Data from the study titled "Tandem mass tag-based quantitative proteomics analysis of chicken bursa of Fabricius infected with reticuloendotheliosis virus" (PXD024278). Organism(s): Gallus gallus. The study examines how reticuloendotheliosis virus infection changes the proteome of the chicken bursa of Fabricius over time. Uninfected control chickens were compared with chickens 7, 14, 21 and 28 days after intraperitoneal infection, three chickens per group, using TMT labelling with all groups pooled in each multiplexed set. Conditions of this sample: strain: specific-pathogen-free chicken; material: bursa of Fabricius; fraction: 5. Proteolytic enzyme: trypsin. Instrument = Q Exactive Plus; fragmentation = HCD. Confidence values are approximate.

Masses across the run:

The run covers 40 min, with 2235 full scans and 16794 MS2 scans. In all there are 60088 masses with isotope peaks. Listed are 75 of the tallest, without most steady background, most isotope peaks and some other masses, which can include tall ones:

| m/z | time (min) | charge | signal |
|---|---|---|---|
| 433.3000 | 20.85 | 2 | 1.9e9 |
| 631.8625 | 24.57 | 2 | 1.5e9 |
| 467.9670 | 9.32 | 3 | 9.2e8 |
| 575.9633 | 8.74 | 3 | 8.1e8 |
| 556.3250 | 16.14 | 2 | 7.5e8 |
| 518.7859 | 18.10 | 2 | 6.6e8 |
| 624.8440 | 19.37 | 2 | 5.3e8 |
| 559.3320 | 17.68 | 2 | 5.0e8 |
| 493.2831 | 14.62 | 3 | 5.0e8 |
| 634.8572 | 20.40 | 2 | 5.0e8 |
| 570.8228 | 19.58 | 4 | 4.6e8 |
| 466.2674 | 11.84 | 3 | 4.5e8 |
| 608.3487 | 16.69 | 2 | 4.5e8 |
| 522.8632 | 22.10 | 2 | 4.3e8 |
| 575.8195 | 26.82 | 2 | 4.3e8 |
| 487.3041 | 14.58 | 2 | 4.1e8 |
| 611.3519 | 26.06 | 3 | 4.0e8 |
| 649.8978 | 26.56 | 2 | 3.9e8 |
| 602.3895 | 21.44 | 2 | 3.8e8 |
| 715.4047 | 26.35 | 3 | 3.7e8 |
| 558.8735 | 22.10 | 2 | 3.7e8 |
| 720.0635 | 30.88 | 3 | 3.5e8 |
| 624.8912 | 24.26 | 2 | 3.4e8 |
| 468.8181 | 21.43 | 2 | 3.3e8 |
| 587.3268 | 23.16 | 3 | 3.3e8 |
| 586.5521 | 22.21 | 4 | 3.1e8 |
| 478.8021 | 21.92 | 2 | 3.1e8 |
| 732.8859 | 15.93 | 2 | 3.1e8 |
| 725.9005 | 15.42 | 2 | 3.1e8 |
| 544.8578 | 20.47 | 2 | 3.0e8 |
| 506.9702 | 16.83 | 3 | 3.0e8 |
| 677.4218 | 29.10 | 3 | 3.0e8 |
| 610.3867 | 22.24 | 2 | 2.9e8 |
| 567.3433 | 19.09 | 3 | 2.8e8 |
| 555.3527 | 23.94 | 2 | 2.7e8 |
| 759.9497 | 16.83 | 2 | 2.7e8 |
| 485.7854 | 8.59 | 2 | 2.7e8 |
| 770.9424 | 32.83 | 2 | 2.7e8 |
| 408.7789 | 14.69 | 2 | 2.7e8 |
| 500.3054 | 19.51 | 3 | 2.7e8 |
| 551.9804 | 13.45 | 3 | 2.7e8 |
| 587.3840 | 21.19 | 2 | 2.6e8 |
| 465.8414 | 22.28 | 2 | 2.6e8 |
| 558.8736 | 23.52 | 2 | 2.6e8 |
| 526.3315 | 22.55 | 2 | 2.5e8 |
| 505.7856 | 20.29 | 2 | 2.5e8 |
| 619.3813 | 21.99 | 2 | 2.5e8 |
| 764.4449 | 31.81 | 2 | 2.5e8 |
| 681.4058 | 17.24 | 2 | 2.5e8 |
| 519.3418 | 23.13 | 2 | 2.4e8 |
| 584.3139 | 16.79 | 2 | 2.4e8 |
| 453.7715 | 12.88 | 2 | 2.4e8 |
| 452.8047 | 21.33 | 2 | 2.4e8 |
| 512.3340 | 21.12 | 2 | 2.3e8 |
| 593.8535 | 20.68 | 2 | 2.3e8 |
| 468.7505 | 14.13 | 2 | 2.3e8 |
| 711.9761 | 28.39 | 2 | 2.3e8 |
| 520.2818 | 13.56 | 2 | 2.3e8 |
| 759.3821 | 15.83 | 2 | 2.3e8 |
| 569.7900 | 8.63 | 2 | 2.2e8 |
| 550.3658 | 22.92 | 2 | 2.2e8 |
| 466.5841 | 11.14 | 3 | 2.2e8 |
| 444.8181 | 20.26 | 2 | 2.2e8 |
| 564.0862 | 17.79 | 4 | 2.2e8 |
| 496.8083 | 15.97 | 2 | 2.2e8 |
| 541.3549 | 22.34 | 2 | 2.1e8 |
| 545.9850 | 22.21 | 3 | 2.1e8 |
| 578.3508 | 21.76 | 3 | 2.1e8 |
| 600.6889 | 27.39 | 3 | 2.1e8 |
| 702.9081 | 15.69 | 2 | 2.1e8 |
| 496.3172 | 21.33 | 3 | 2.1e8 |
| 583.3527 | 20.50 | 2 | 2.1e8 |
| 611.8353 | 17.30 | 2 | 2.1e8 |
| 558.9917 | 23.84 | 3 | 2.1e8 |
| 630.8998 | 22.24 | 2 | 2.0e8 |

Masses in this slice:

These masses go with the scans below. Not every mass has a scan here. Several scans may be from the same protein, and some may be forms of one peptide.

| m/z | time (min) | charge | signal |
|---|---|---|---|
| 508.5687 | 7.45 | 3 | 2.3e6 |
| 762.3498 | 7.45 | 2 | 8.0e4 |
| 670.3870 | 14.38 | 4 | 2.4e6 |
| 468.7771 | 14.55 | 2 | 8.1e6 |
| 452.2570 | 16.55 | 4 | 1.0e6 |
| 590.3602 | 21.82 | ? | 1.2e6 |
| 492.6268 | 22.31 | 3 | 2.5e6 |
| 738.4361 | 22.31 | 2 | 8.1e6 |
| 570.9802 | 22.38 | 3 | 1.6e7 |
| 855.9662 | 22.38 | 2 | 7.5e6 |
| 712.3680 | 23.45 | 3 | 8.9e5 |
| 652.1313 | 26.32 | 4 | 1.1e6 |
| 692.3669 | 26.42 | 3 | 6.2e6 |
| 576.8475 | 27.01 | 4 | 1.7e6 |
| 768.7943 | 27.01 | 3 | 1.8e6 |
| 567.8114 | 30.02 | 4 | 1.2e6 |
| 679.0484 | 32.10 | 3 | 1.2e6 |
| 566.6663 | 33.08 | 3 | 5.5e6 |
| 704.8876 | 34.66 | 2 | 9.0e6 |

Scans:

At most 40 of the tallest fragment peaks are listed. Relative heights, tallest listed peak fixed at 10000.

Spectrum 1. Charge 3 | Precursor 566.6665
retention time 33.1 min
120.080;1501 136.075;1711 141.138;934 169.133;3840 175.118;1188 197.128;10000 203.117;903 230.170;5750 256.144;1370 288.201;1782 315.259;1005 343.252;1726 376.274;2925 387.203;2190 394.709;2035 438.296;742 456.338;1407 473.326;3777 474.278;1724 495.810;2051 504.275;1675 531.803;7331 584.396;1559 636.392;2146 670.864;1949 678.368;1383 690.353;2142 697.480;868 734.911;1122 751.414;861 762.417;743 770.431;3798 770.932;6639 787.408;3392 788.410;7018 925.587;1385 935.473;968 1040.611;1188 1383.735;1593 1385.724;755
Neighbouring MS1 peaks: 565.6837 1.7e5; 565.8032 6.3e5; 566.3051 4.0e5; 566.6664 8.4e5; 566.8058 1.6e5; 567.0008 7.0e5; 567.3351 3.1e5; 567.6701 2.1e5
Proposed sequence: (tmt)-IIQLLDDYPK(tmt) and a sodium ion in place of a proton (+21.982 Da), position not fixed by the fragments, 90%
Source protein: Large ribosomal subunit protein uL10 (RPLP0, P47826)
Labelled peaks: y1 at 376.274, y2 at 473.326, y3 at 636.392, y4²⁺ at 387.203, y9²⁺ at 678.368, b1 at 343.252, b2 at 456.338, b3 at 584.396, b4 at 697.480, b6 at 925.587, a1 at 315.259, immonium Y at 136.075, cleaved tag at 230.170

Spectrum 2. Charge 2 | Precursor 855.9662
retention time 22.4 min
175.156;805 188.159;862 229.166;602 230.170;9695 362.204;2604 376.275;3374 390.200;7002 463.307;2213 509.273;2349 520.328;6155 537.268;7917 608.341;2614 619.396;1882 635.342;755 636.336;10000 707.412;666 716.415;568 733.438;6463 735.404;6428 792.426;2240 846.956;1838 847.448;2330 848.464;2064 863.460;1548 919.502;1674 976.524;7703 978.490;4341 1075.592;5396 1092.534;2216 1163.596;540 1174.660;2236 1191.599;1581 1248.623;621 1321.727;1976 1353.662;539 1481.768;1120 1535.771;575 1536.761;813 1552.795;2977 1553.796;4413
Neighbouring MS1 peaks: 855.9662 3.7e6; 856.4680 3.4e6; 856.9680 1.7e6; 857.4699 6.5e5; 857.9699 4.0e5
Proposed sequence: (tmt)-C(cam)FVVGADNVGSK(tmt), 99%
Source protein: Large ribosomal subunit protein uL10 (RPLP0, P47826)
Labelled peaks: y1 at 376.275, y2 at 463.307, y3 at 520.328, y4 at 619.396, y5 at 733.438, y6 at 848.464, y7 at 919.502, y8 at 976.524, y9 at 1075.592, y10 at 1174.660, y11 at 1321.727, b1 at 390.200, b2 at 537.268, b3 at 636.336, b4 at 735.404, b5 at 792.426, b6 at 863.460, b7 at 978.490, b8 at 1092.534, b9 at 1191.599, b10 at 1248.623, y5-NH3 at 716.415, a1 at 362.204, a2 at 509.273, a3 at 608.341, a4 at 707.412, precursor-H2O²⁺ at 846.956, precursor-NH3²⁺ at 847.448, cleaved tag at 230.170

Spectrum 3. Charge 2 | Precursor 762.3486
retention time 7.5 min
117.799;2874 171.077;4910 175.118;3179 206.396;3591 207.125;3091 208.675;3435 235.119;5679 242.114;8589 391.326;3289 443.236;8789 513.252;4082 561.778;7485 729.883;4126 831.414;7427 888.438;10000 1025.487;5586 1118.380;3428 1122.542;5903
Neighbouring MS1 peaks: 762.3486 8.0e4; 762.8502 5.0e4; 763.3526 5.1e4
Proposed sequence: (ac)-AGAC(cam)PHGPGPHGPGGR, 99%
Source protein: Protein farnesyltransferase subunit beta (FNTB, A0A1L1RSD4)
Labelled peaks: y1 at 175.118, y5 at 443.236, y9 at 831.414, y10 at 888.438, y11 at 1025.487, y11²⁺ at 513.252, y12 at 1122.542, y12²⁺ at 561.778, b2 at 171.077, b3 at 242.114, PH internal at 235.119

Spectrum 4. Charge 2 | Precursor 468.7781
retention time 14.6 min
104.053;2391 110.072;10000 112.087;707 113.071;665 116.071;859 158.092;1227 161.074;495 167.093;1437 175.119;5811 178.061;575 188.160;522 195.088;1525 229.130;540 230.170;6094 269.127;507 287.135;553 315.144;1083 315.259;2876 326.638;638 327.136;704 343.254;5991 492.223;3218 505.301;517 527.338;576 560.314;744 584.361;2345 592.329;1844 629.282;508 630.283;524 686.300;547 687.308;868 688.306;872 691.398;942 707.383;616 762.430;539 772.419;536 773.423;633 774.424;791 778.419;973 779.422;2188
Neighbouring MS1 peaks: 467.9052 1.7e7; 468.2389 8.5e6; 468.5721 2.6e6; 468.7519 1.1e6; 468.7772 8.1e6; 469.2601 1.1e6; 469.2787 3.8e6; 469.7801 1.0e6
Proposed sequence: (tmt)-FGASVAR, 99%
Source protein: Integrin subunit alpha D (ITGAD, A0A8V0Z045)
Labelled peaks: y1 at 175.119, y6 at 560.314, b3 at 505.301, b4 at 592.329, b5 at 691.398, b6 at 762.430, y1-NH3 at 158.092, y2-NH3 at 229.130, immonium R-NH3 at 112.087, cleaved tag at 230.170
Another precursor seems to contribute: (tmt)-IPSGMGHGMER/3 at m/z 467.57, with y4 at 492.223, b3 at 527.338, b4 at 584.361, y5 at 629.282, y6 at 686.300, b6 at 772.419

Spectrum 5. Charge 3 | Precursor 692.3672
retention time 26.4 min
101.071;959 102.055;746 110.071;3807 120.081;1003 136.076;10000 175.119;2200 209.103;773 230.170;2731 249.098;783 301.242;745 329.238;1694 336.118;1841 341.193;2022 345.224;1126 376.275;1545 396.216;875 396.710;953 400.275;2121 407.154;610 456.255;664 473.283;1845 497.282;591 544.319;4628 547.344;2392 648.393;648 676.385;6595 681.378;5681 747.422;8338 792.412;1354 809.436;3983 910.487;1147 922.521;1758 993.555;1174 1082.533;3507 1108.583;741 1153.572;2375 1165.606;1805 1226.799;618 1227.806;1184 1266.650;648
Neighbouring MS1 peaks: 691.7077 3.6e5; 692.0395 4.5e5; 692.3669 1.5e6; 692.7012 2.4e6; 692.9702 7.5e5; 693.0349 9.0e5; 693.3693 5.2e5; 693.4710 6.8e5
Proposed sequence: (tmt)-VAFEAYGDALQHAQGLR, 99%
Source protein: Integrin subunit alpha D (ITGAD, A0A8V0Z045)
Labelled peaks: y1 at 175.119, y3 at 345.224, y4 at 473.283, y5 at 544.319, y6 at 681.378, y6²⁺ at 341.193, y7 at 809.436, y8 at 922.521, y9 at 993.555, y9²⁺ at 497.282, y10 at 1108.583, y11 at 1165.606, b1 at 329.238, b2 at 400.275, b3 at 547.344, b4 at 676.385, b5 at 747.422, b6 at 910.487, b8 at 1082.533, b9 at 1153.572, b10 at 1266.650, y4-NH3 at 456.255, y7-NH3 at 792.412, y7-NH3²⁺ at 396.710, a1 at 301.242, a4 at 648.393, HA internal at 209.103, YGD internal at 336.118, AYGD internal at 407.154, immonium Q at 101.071, immonium E at 102.055, immonium H at 110.071, immonium F at 120.081, immonium Y at 136.076, cleaved tag at 230.170

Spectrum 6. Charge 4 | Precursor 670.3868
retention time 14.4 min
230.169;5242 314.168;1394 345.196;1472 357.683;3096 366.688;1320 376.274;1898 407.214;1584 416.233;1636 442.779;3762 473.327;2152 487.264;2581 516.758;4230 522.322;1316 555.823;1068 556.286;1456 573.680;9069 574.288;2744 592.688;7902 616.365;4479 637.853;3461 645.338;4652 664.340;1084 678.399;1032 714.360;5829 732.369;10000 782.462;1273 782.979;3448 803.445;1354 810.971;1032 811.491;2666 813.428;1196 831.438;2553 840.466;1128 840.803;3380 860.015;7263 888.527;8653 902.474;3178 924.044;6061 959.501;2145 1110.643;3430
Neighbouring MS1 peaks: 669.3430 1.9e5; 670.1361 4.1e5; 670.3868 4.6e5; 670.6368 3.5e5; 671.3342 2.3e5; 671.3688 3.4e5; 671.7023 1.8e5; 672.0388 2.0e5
Proposed sequence: (tmt)-DAASASVAGPGPK(tmt)PEASPK(tmt)PR picked at isotope +1, 99%
Source protein: IST1 homolog (IST1, A0A8V0XXX2)
Labelled peaks: y6²⁺ at 442.779, y8 at 1110.643, y8²⁺ at 555.823, y10²⁺ at 782.979, y10³⁺ at 522.322, y11²⁺ at 811.491, y12²⁺ at 860.015, y12³⁺ at 573.680, y13²⁺ at 888.527, y13³⁺ at 592.688, y14²⁺ at 924.044, y14³⁺ at 616.365, y16³⁺ at 678.399, b1 at 345.196, b2 at 416.233, b3 at 487.264, b5 at 645.338, b6 at 732.369, b7 at 831.438, b8 at 902.474, b9 at 959.501, b4-H2O at 556.286, b6-H2O at 714.360, b7-H2O at 813.428, a7 at 803.445, cleaved tag at 230.169

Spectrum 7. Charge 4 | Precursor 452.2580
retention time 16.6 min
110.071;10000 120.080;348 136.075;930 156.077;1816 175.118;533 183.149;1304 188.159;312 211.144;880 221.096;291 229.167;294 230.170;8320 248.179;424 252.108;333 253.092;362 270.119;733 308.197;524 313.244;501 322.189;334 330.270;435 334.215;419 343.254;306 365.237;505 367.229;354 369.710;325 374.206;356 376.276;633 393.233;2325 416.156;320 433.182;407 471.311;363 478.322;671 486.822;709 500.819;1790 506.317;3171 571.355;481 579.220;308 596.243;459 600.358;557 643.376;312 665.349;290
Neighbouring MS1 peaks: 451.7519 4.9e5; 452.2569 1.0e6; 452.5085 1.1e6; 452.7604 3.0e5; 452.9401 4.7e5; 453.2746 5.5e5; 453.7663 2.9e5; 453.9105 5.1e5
Proposed sequence: (tmt)-YIHK(tmt)PLYYNH, 99%
Source protein: Large ribosomal subunit protein mL66 (MRPS18A, A0A8V0ZAJ8)
Labelled peaks: y1 at 156.077, y2 at 270.119, y3 at 433.182, y4 at 596.243, b1 at 393.233, b2 at 506.317, b3 at 643.376, b3²⁺ at 322.189, b4²⁺ at 500.819, b4³⁺ at 334.215, y2-H2O at 252.108, y2-NH3 at 253.092, y3-NH3 at 416.156, y4-NH3 at 579.220, a1 at 365.237, a2 at 478.322, PL-CO internal at 183.149, PL internal at 211.144, PLY internal at 374.206, immonium H at 110.071, immonium Y at 136.075, cleaved tag at 230.170

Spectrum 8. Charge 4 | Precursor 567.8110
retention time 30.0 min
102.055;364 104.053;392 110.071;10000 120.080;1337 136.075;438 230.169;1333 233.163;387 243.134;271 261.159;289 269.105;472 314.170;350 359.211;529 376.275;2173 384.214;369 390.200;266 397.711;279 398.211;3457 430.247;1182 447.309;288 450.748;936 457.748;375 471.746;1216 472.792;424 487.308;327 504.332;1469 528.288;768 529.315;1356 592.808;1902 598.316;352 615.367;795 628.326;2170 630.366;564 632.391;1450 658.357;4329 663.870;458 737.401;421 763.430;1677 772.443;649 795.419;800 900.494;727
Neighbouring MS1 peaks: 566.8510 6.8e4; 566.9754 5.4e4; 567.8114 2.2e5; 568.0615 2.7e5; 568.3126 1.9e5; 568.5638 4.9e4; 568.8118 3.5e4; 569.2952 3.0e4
Proposed sequence: (tmt)-EAVEHFLEALHMQQK(tmt), 99%
Source protein: Peroxisomal targeting signal 1 receptor (PEX5, Q5ZMQ9)
Labelled peaks: y1 at 376.275, y2 at 504.332, y3 at 632.391, y4 at 763.430, y5 at 900.494, y5²⁺ at 450.748, y9²⁺ at 663.870, y10²⁺ at 737.401, b1 at 359.211, b2 at 430.247, b3 at 529.315, b4 at 658.357, b5 at 795.419, b5²⁺ at 398.211, b6²⁺ at 471.746, b7²⁺ at 528.288, b8²⁺ at 592.808, b9²⁺ at 628.326, y2-NH3 at 487.308, y3-NH3 at 615.367, a4 at 630.366, FL-CO internal at 233.163, LE internal at 243.134, FL internal at 261.159, HM internal at 269.105, LEA internal at 314.170, FLE internal at 390.200, immonium E at 102.055, immonium M at 104.053, immonium H at 110.071, immonium F at 120.080, cleaved tag at 230.169

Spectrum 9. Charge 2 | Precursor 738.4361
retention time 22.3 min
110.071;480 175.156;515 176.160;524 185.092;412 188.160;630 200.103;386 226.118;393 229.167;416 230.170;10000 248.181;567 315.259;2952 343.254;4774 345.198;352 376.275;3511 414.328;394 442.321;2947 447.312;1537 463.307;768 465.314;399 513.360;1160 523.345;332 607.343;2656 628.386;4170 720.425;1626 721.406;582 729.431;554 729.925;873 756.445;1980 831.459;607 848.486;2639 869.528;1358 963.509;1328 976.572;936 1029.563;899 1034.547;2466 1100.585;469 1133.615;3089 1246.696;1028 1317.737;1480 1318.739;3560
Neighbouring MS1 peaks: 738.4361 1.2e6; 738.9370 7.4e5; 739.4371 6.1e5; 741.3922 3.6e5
Proposed sequence: (tmt)-IVADQLC(cam)AK(tmt), 99%
Source protein: IST1 homolog (IST1, A0A8V0XXX2)
Labelled peaks: y1 at 376.275, y2 at 447.312, y3 at 607.343, y4 at 720.425, y5 at 848.486, y6 at 963.509, y7 at 1034.547, y8 at 1133.615, b1 at 343.254, b2 at 442.321, b3 at 513.360, b4 at 628.386, b5 at 756.445, b6 at 869.528, b7 at 1029.563, b8 at 1100.585, y5-NH3 at 831.459, a1 at 315.259, a2 at 414.328, precursor-H2O²⁺ at 729.431, precursor-NH3²⁺ at 729.925, cleaved tag at 230.170

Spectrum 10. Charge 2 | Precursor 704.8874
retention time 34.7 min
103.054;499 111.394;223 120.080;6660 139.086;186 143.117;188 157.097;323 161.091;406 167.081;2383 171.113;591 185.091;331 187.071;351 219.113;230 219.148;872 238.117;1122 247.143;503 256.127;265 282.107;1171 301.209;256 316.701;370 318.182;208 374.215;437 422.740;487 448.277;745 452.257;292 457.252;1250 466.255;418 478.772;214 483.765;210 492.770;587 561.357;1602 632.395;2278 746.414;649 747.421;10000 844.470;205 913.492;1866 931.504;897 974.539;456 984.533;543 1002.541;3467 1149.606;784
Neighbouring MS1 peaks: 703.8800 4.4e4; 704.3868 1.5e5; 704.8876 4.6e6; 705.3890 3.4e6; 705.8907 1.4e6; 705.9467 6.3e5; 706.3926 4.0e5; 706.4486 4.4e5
Proposed sequence: (tmt)-AFLADPSAFVAA, 99%
Source protein: Large ribosomal subunit protein uL10 (RPLP0, P47826)
Labelled peaks: y2 at 161.091, b1 at 301.209, b2 at 448.277, b3 at 561.357, b4 at 632.395, b5 at 747.421, b6 at 844.470, b7 at 931.504, b8 at 1002.541, b9 at 1149.606, b7-H2O at 913.492, b8-H2O at 984.533, VA-CO internal at 143.117, PS-CO internal at 157.097, PS-H2O internal at 167.081, VA internal at 171.113, PS internal at 185.091, AD internal at 187.071, AF internal at 219.113, FV-CO internal at 219.148, PSA-H2O internal at 238.117, FV internal at 247.143, PSA internal at 256.127, AFV internal at 318.182, immonium F at 120.080

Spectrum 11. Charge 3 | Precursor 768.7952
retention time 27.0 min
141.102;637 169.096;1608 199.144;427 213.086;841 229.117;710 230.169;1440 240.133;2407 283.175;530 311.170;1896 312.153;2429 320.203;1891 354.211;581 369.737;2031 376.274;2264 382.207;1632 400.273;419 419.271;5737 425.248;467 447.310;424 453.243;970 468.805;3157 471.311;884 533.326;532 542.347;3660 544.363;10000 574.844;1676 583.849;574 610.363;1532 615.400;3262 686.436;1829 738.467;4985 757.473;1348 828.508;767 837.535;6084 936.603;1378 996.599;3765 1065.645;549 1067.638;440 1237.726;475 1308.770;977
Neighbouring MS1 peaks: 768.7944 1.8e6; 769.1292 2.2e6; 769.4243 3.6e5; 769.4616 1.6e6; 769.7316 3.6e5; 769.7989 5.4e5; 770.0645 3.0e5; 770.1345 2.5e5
Proposed sequence: (tmt)-VAAAPVVVETAAPAAAAAPAK(tmt), 99%
Source protein: Large ribosomal subunit protein uL10 (RPLP0, P47826)
Labelled peaks: y1 at 376.274, y2 at 447.310, y3 at 544.363, y4 at 615.400, y5 at 686.436, y6 at 757.473, y7 at 828.508, y9 at 996.599, y10 at 1067.638, b2 at 400.273, b3 at 471.311, b4 at 542.347, b6 at 738.467, b7 at 837.535, b8 at 936.603, b9 at 1065.645, b11 at 1237.726, b12 at 1308.770, AP-CO internal at 141.102, AP internal at 169.096, VV internal at 199.144, VE internal at 229.117, AAP internal at 240.133, AAAP internal at 311.170, PAAAA internal at 382.207, PAAAAA internal at 453.243, cleaved tag at 230.169

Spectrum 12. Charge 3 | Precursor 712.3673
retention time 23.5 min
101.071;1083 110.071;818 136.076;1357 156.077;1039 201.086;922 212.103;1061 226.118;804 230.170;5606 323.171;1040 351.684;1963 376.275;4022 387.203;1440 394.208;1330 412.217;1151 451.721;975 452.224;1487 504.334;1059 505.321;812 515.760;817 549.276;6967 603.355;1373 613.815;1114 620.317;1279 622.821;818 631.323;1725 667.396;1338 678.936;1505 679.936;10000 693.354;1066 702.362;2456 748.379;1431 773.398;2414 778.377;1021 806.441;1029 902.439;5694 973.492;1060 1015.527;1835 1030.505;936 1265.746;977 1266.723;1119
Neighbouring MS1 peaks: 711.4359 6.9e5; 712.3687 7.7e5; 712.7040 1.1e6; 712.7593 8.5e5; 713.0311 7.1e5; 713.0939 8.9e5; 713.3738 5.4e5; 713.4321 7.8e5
Proposed sequence: (tmt)-DSQAAAELQTIASAPPQAH, 99%
Source protein: Integrin subunit alpha D (ITGAD, A0A8V0Z045)
Labelled peaks: y1 at 156.077, y4 at 452.224, y5 at 549.276, y6 at 620.317, y8 at 778.377, b4 at 631.323, b5 at 702.362, b6 at 773.398, b7 at 902.439, b8 at 1015.527, PPQ internal at 323.171, APPQ internal at 394.208, immonium Q at 101.071, immonium H at 110.071, cleaved tag at 230.170

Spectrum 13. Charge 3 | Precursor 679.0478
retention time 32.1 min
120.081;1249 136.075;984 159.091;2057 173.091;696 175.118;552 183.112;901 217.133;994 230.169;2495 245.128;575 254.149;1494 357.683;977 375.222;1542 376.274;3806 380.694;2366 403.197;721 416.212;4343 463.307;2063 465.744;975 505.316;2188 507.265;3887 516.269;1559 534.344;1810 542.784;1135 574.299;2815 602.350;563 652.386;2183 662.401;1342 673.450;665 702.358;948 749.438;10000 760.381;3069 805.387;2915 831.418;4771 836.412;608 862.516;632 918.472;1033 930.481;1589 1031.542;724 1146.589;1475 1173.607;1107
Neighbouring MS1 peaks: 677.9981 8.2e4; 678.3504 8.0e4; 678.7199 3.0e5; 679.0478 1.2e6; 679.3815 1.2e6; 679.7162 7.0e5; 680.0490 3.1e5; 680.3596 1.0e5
Proposed sequence: (tmt)-DTQWAVTAALPFEK(tmt), 99%
Source protein: Integrin subunit alpha D (ITGAD, A0A8V0Z045)
Labelled peaks: y1 at 376.274, y2 at 505.316, y3 at 652.386, y4 at 749.438, y4²⁺ at 375.222, y5 at 862.516, b3 at 574.299, b4 at 760.381, b5 at 831.418, b6 at 930.481, b7 at 1031.542, b9 at 1173.607, TA internal at 173.091, PF-CO internal at 217.133, PF internal at 245.128, immonium F at 120.081, immonium W at 159.091, cleaved tag at 230.169

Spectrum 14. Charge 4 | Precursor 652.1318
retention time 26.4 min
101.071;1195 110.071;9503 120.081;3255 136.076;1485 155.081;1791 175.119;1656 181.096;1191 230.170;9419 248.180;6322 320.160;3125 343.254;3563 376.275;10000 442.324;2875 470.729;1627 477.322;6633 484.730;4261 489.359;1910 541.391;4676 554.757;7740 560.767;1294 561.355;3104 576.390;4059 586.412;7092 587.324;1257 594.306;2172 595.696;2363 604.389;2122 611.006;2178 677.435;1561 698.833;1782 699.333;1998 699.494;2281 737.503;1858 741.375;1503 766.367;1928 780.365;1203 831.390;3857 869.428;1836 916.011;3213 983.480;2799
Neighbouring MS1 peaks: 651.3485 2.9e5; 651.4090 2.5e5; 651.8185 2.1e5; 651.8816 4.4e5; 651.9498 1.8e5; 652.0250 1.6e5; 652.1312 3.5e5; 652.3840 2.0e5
Proposed sequence: (tmt)-LEDEDISC(cam)K(tmt)K(tmt)NPLK(tmt), 90%
Source protein: NEDD4-binding protein 1 (N4BP1, Q5ZLE9)
Labelled peaks: y1 at 376.275, y2 at 489.359, y3 at 586.412, b1 at 343.254, b3 at 587.324, b5 at 831.390, cleaved tag at 230.170

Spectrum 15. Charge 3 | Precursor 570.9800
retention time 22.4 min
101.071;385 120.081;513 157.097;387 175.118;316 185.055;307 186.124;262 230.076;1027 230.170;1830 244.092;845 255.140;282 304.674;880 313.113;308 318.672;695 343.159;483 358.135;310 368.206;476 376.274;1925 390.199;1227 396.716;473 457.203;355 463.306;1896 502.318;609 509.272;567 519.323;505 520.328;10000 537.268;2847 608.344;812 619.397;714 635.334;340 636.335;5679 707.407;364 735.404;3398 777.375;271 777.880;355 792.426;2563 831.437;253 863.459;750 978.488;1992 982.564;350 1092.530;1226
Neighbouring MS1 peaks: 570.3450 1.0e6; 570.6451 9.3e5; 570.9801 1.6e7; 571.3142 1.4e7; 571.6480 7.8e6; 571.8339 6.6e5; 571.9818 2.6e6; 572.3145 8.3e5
The same neutral mass as scan 2, at another charge and at about the same time. The peaks in common include scan 2's b5, b6, b7, b8, y1, y2, y3 and y4.
Proposed sequence: (tmt)-C(cam)FVVGADNVGSK(tmt), 99%
Source protein: Large ribosomal subunit protein uL10 (RPLP0, P47826)
Labelled peaks: y1 at 376.274, y2 at 463.306, y3 at 520.328, y4 at 619.397, b1 at 390.199, b2 at 537.268, b3 at 636.335, b4 at 735.404, b5 at 792.426, b6 at 863.459, b7 at 978.488, b8 at 1092.530, y3-H2O at 502.318, y6-NH3 at 831.437, a2 at 509.272, a3 at 608.344, a4 at 707.407, VG internal at 157.097, DN internal at 230.076, GAD internal at 244.092, VGAD internal at 343.159, GADN internal at 358.135, immonium F at 120.081, cleaved tag at 230.170

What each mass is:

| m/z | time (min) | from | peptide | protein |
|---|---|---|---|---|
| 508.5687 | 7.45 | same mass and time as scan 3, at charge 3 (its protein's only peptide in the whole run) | (ac)-AGAC(cam)PHGPGPHGPGGR | FNTB (rests on one peptide) |
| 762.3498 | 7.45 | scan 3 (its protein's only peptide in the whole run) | (ac)-AGAC(cam)PHGPGPHGPGGR | FNTB (rests on one peptide) |
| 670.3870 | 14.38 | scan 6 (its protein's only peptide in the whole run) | (tmt)-DAASASVAGPGPK(tmt)PEASPK(tmt)PR picked at isotope +1 | IST1 (rests on one peptide) |
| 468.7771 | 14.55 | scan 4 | (tmt)-FGASVAR | ITGAD |
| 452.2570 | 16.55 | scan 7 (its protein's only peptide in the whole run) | (tmt)-YIHK(tmt)PLYYNH | MRPS18A (rests on one peptide) |
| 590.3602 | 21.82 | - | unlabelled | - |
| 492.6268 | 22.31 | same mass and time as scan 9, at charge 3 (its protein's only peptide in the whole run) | (tmt)-IVADQLC(cam)AK(tmt) | IST1 (rests on one peptide) |
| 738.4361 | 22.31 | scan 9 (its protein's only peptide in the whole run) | (tmt)-IVADQLC(cam)AK(tmt) | IST1 (rests on one peptide) |
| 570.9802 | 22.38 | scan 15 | (tmt)-C(cam)FVVGADNVGSK(tmt) | RPLP0 |
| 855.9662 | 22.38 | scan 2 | (tmt)-C(cam)FVVGADNVGSK(tmt) | RPLP0 |
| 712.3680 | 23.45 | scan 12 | (tmt)-DSQAAAELQTIASAPPQAH | ITGAD |
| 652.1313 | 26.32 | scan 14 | (tmt)-LEDEDISC(cam)K(tmt)K(tmt)NPLK(tmt) | N4BP1 |
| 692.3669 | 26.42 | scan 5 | (tmt)-VAFEAYGDALQHAQGLR | ITGAD |
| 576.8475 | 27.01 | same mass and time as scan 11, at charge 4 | (tmt)-VAAAPVVVETAAPAAAAAPAK(tmt) | RPLP0 |
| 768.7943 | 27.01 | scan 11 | (tmt)-VAAAPVVVETAAPAAAAAPAK(tmt) | RPLP0 |
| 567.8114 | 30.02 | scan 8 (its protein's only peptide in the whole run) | (tmt)-EAVEHFLEALHMQQK(tmt) | PEX5 (rests on one peptide) |
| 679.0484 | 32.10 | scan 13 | (tmt)-DTQWAVTAALPFEK(tmt) | ITGAD |
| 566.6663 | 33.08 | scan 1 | (tmt)-IIQLLDDYPK(tmt) and a sodium ion in place of a proton (+21.982 Da), position not fixed by the fragments | RPLP0 |
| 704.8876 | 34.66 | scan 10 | (tmt)-AFLADPSAFVAA | RPLP0 |

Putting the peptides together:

- Scans 1, 2, 10, 11 and 15: 4 peptides of Large ribosomal subunit protein uL10 (RPLP0, P47826). These scans cover residues 17-38 and 267-296 of its 316 residues.
- Scans 4, 5, 12 and 13: 4 peptides of Integrin subunit alpha D (ITGAD, A0A8V0Z045). These scans cover residues 443-461, 669-675, 882-898 and 904-917 of its 1351 residues.
- Scans 6 and 9: 2 peptides of IST1 homolog (IST1, A0A8V0XXX2). These scans cover residues 119-127 and 280-300 of its 353 residues.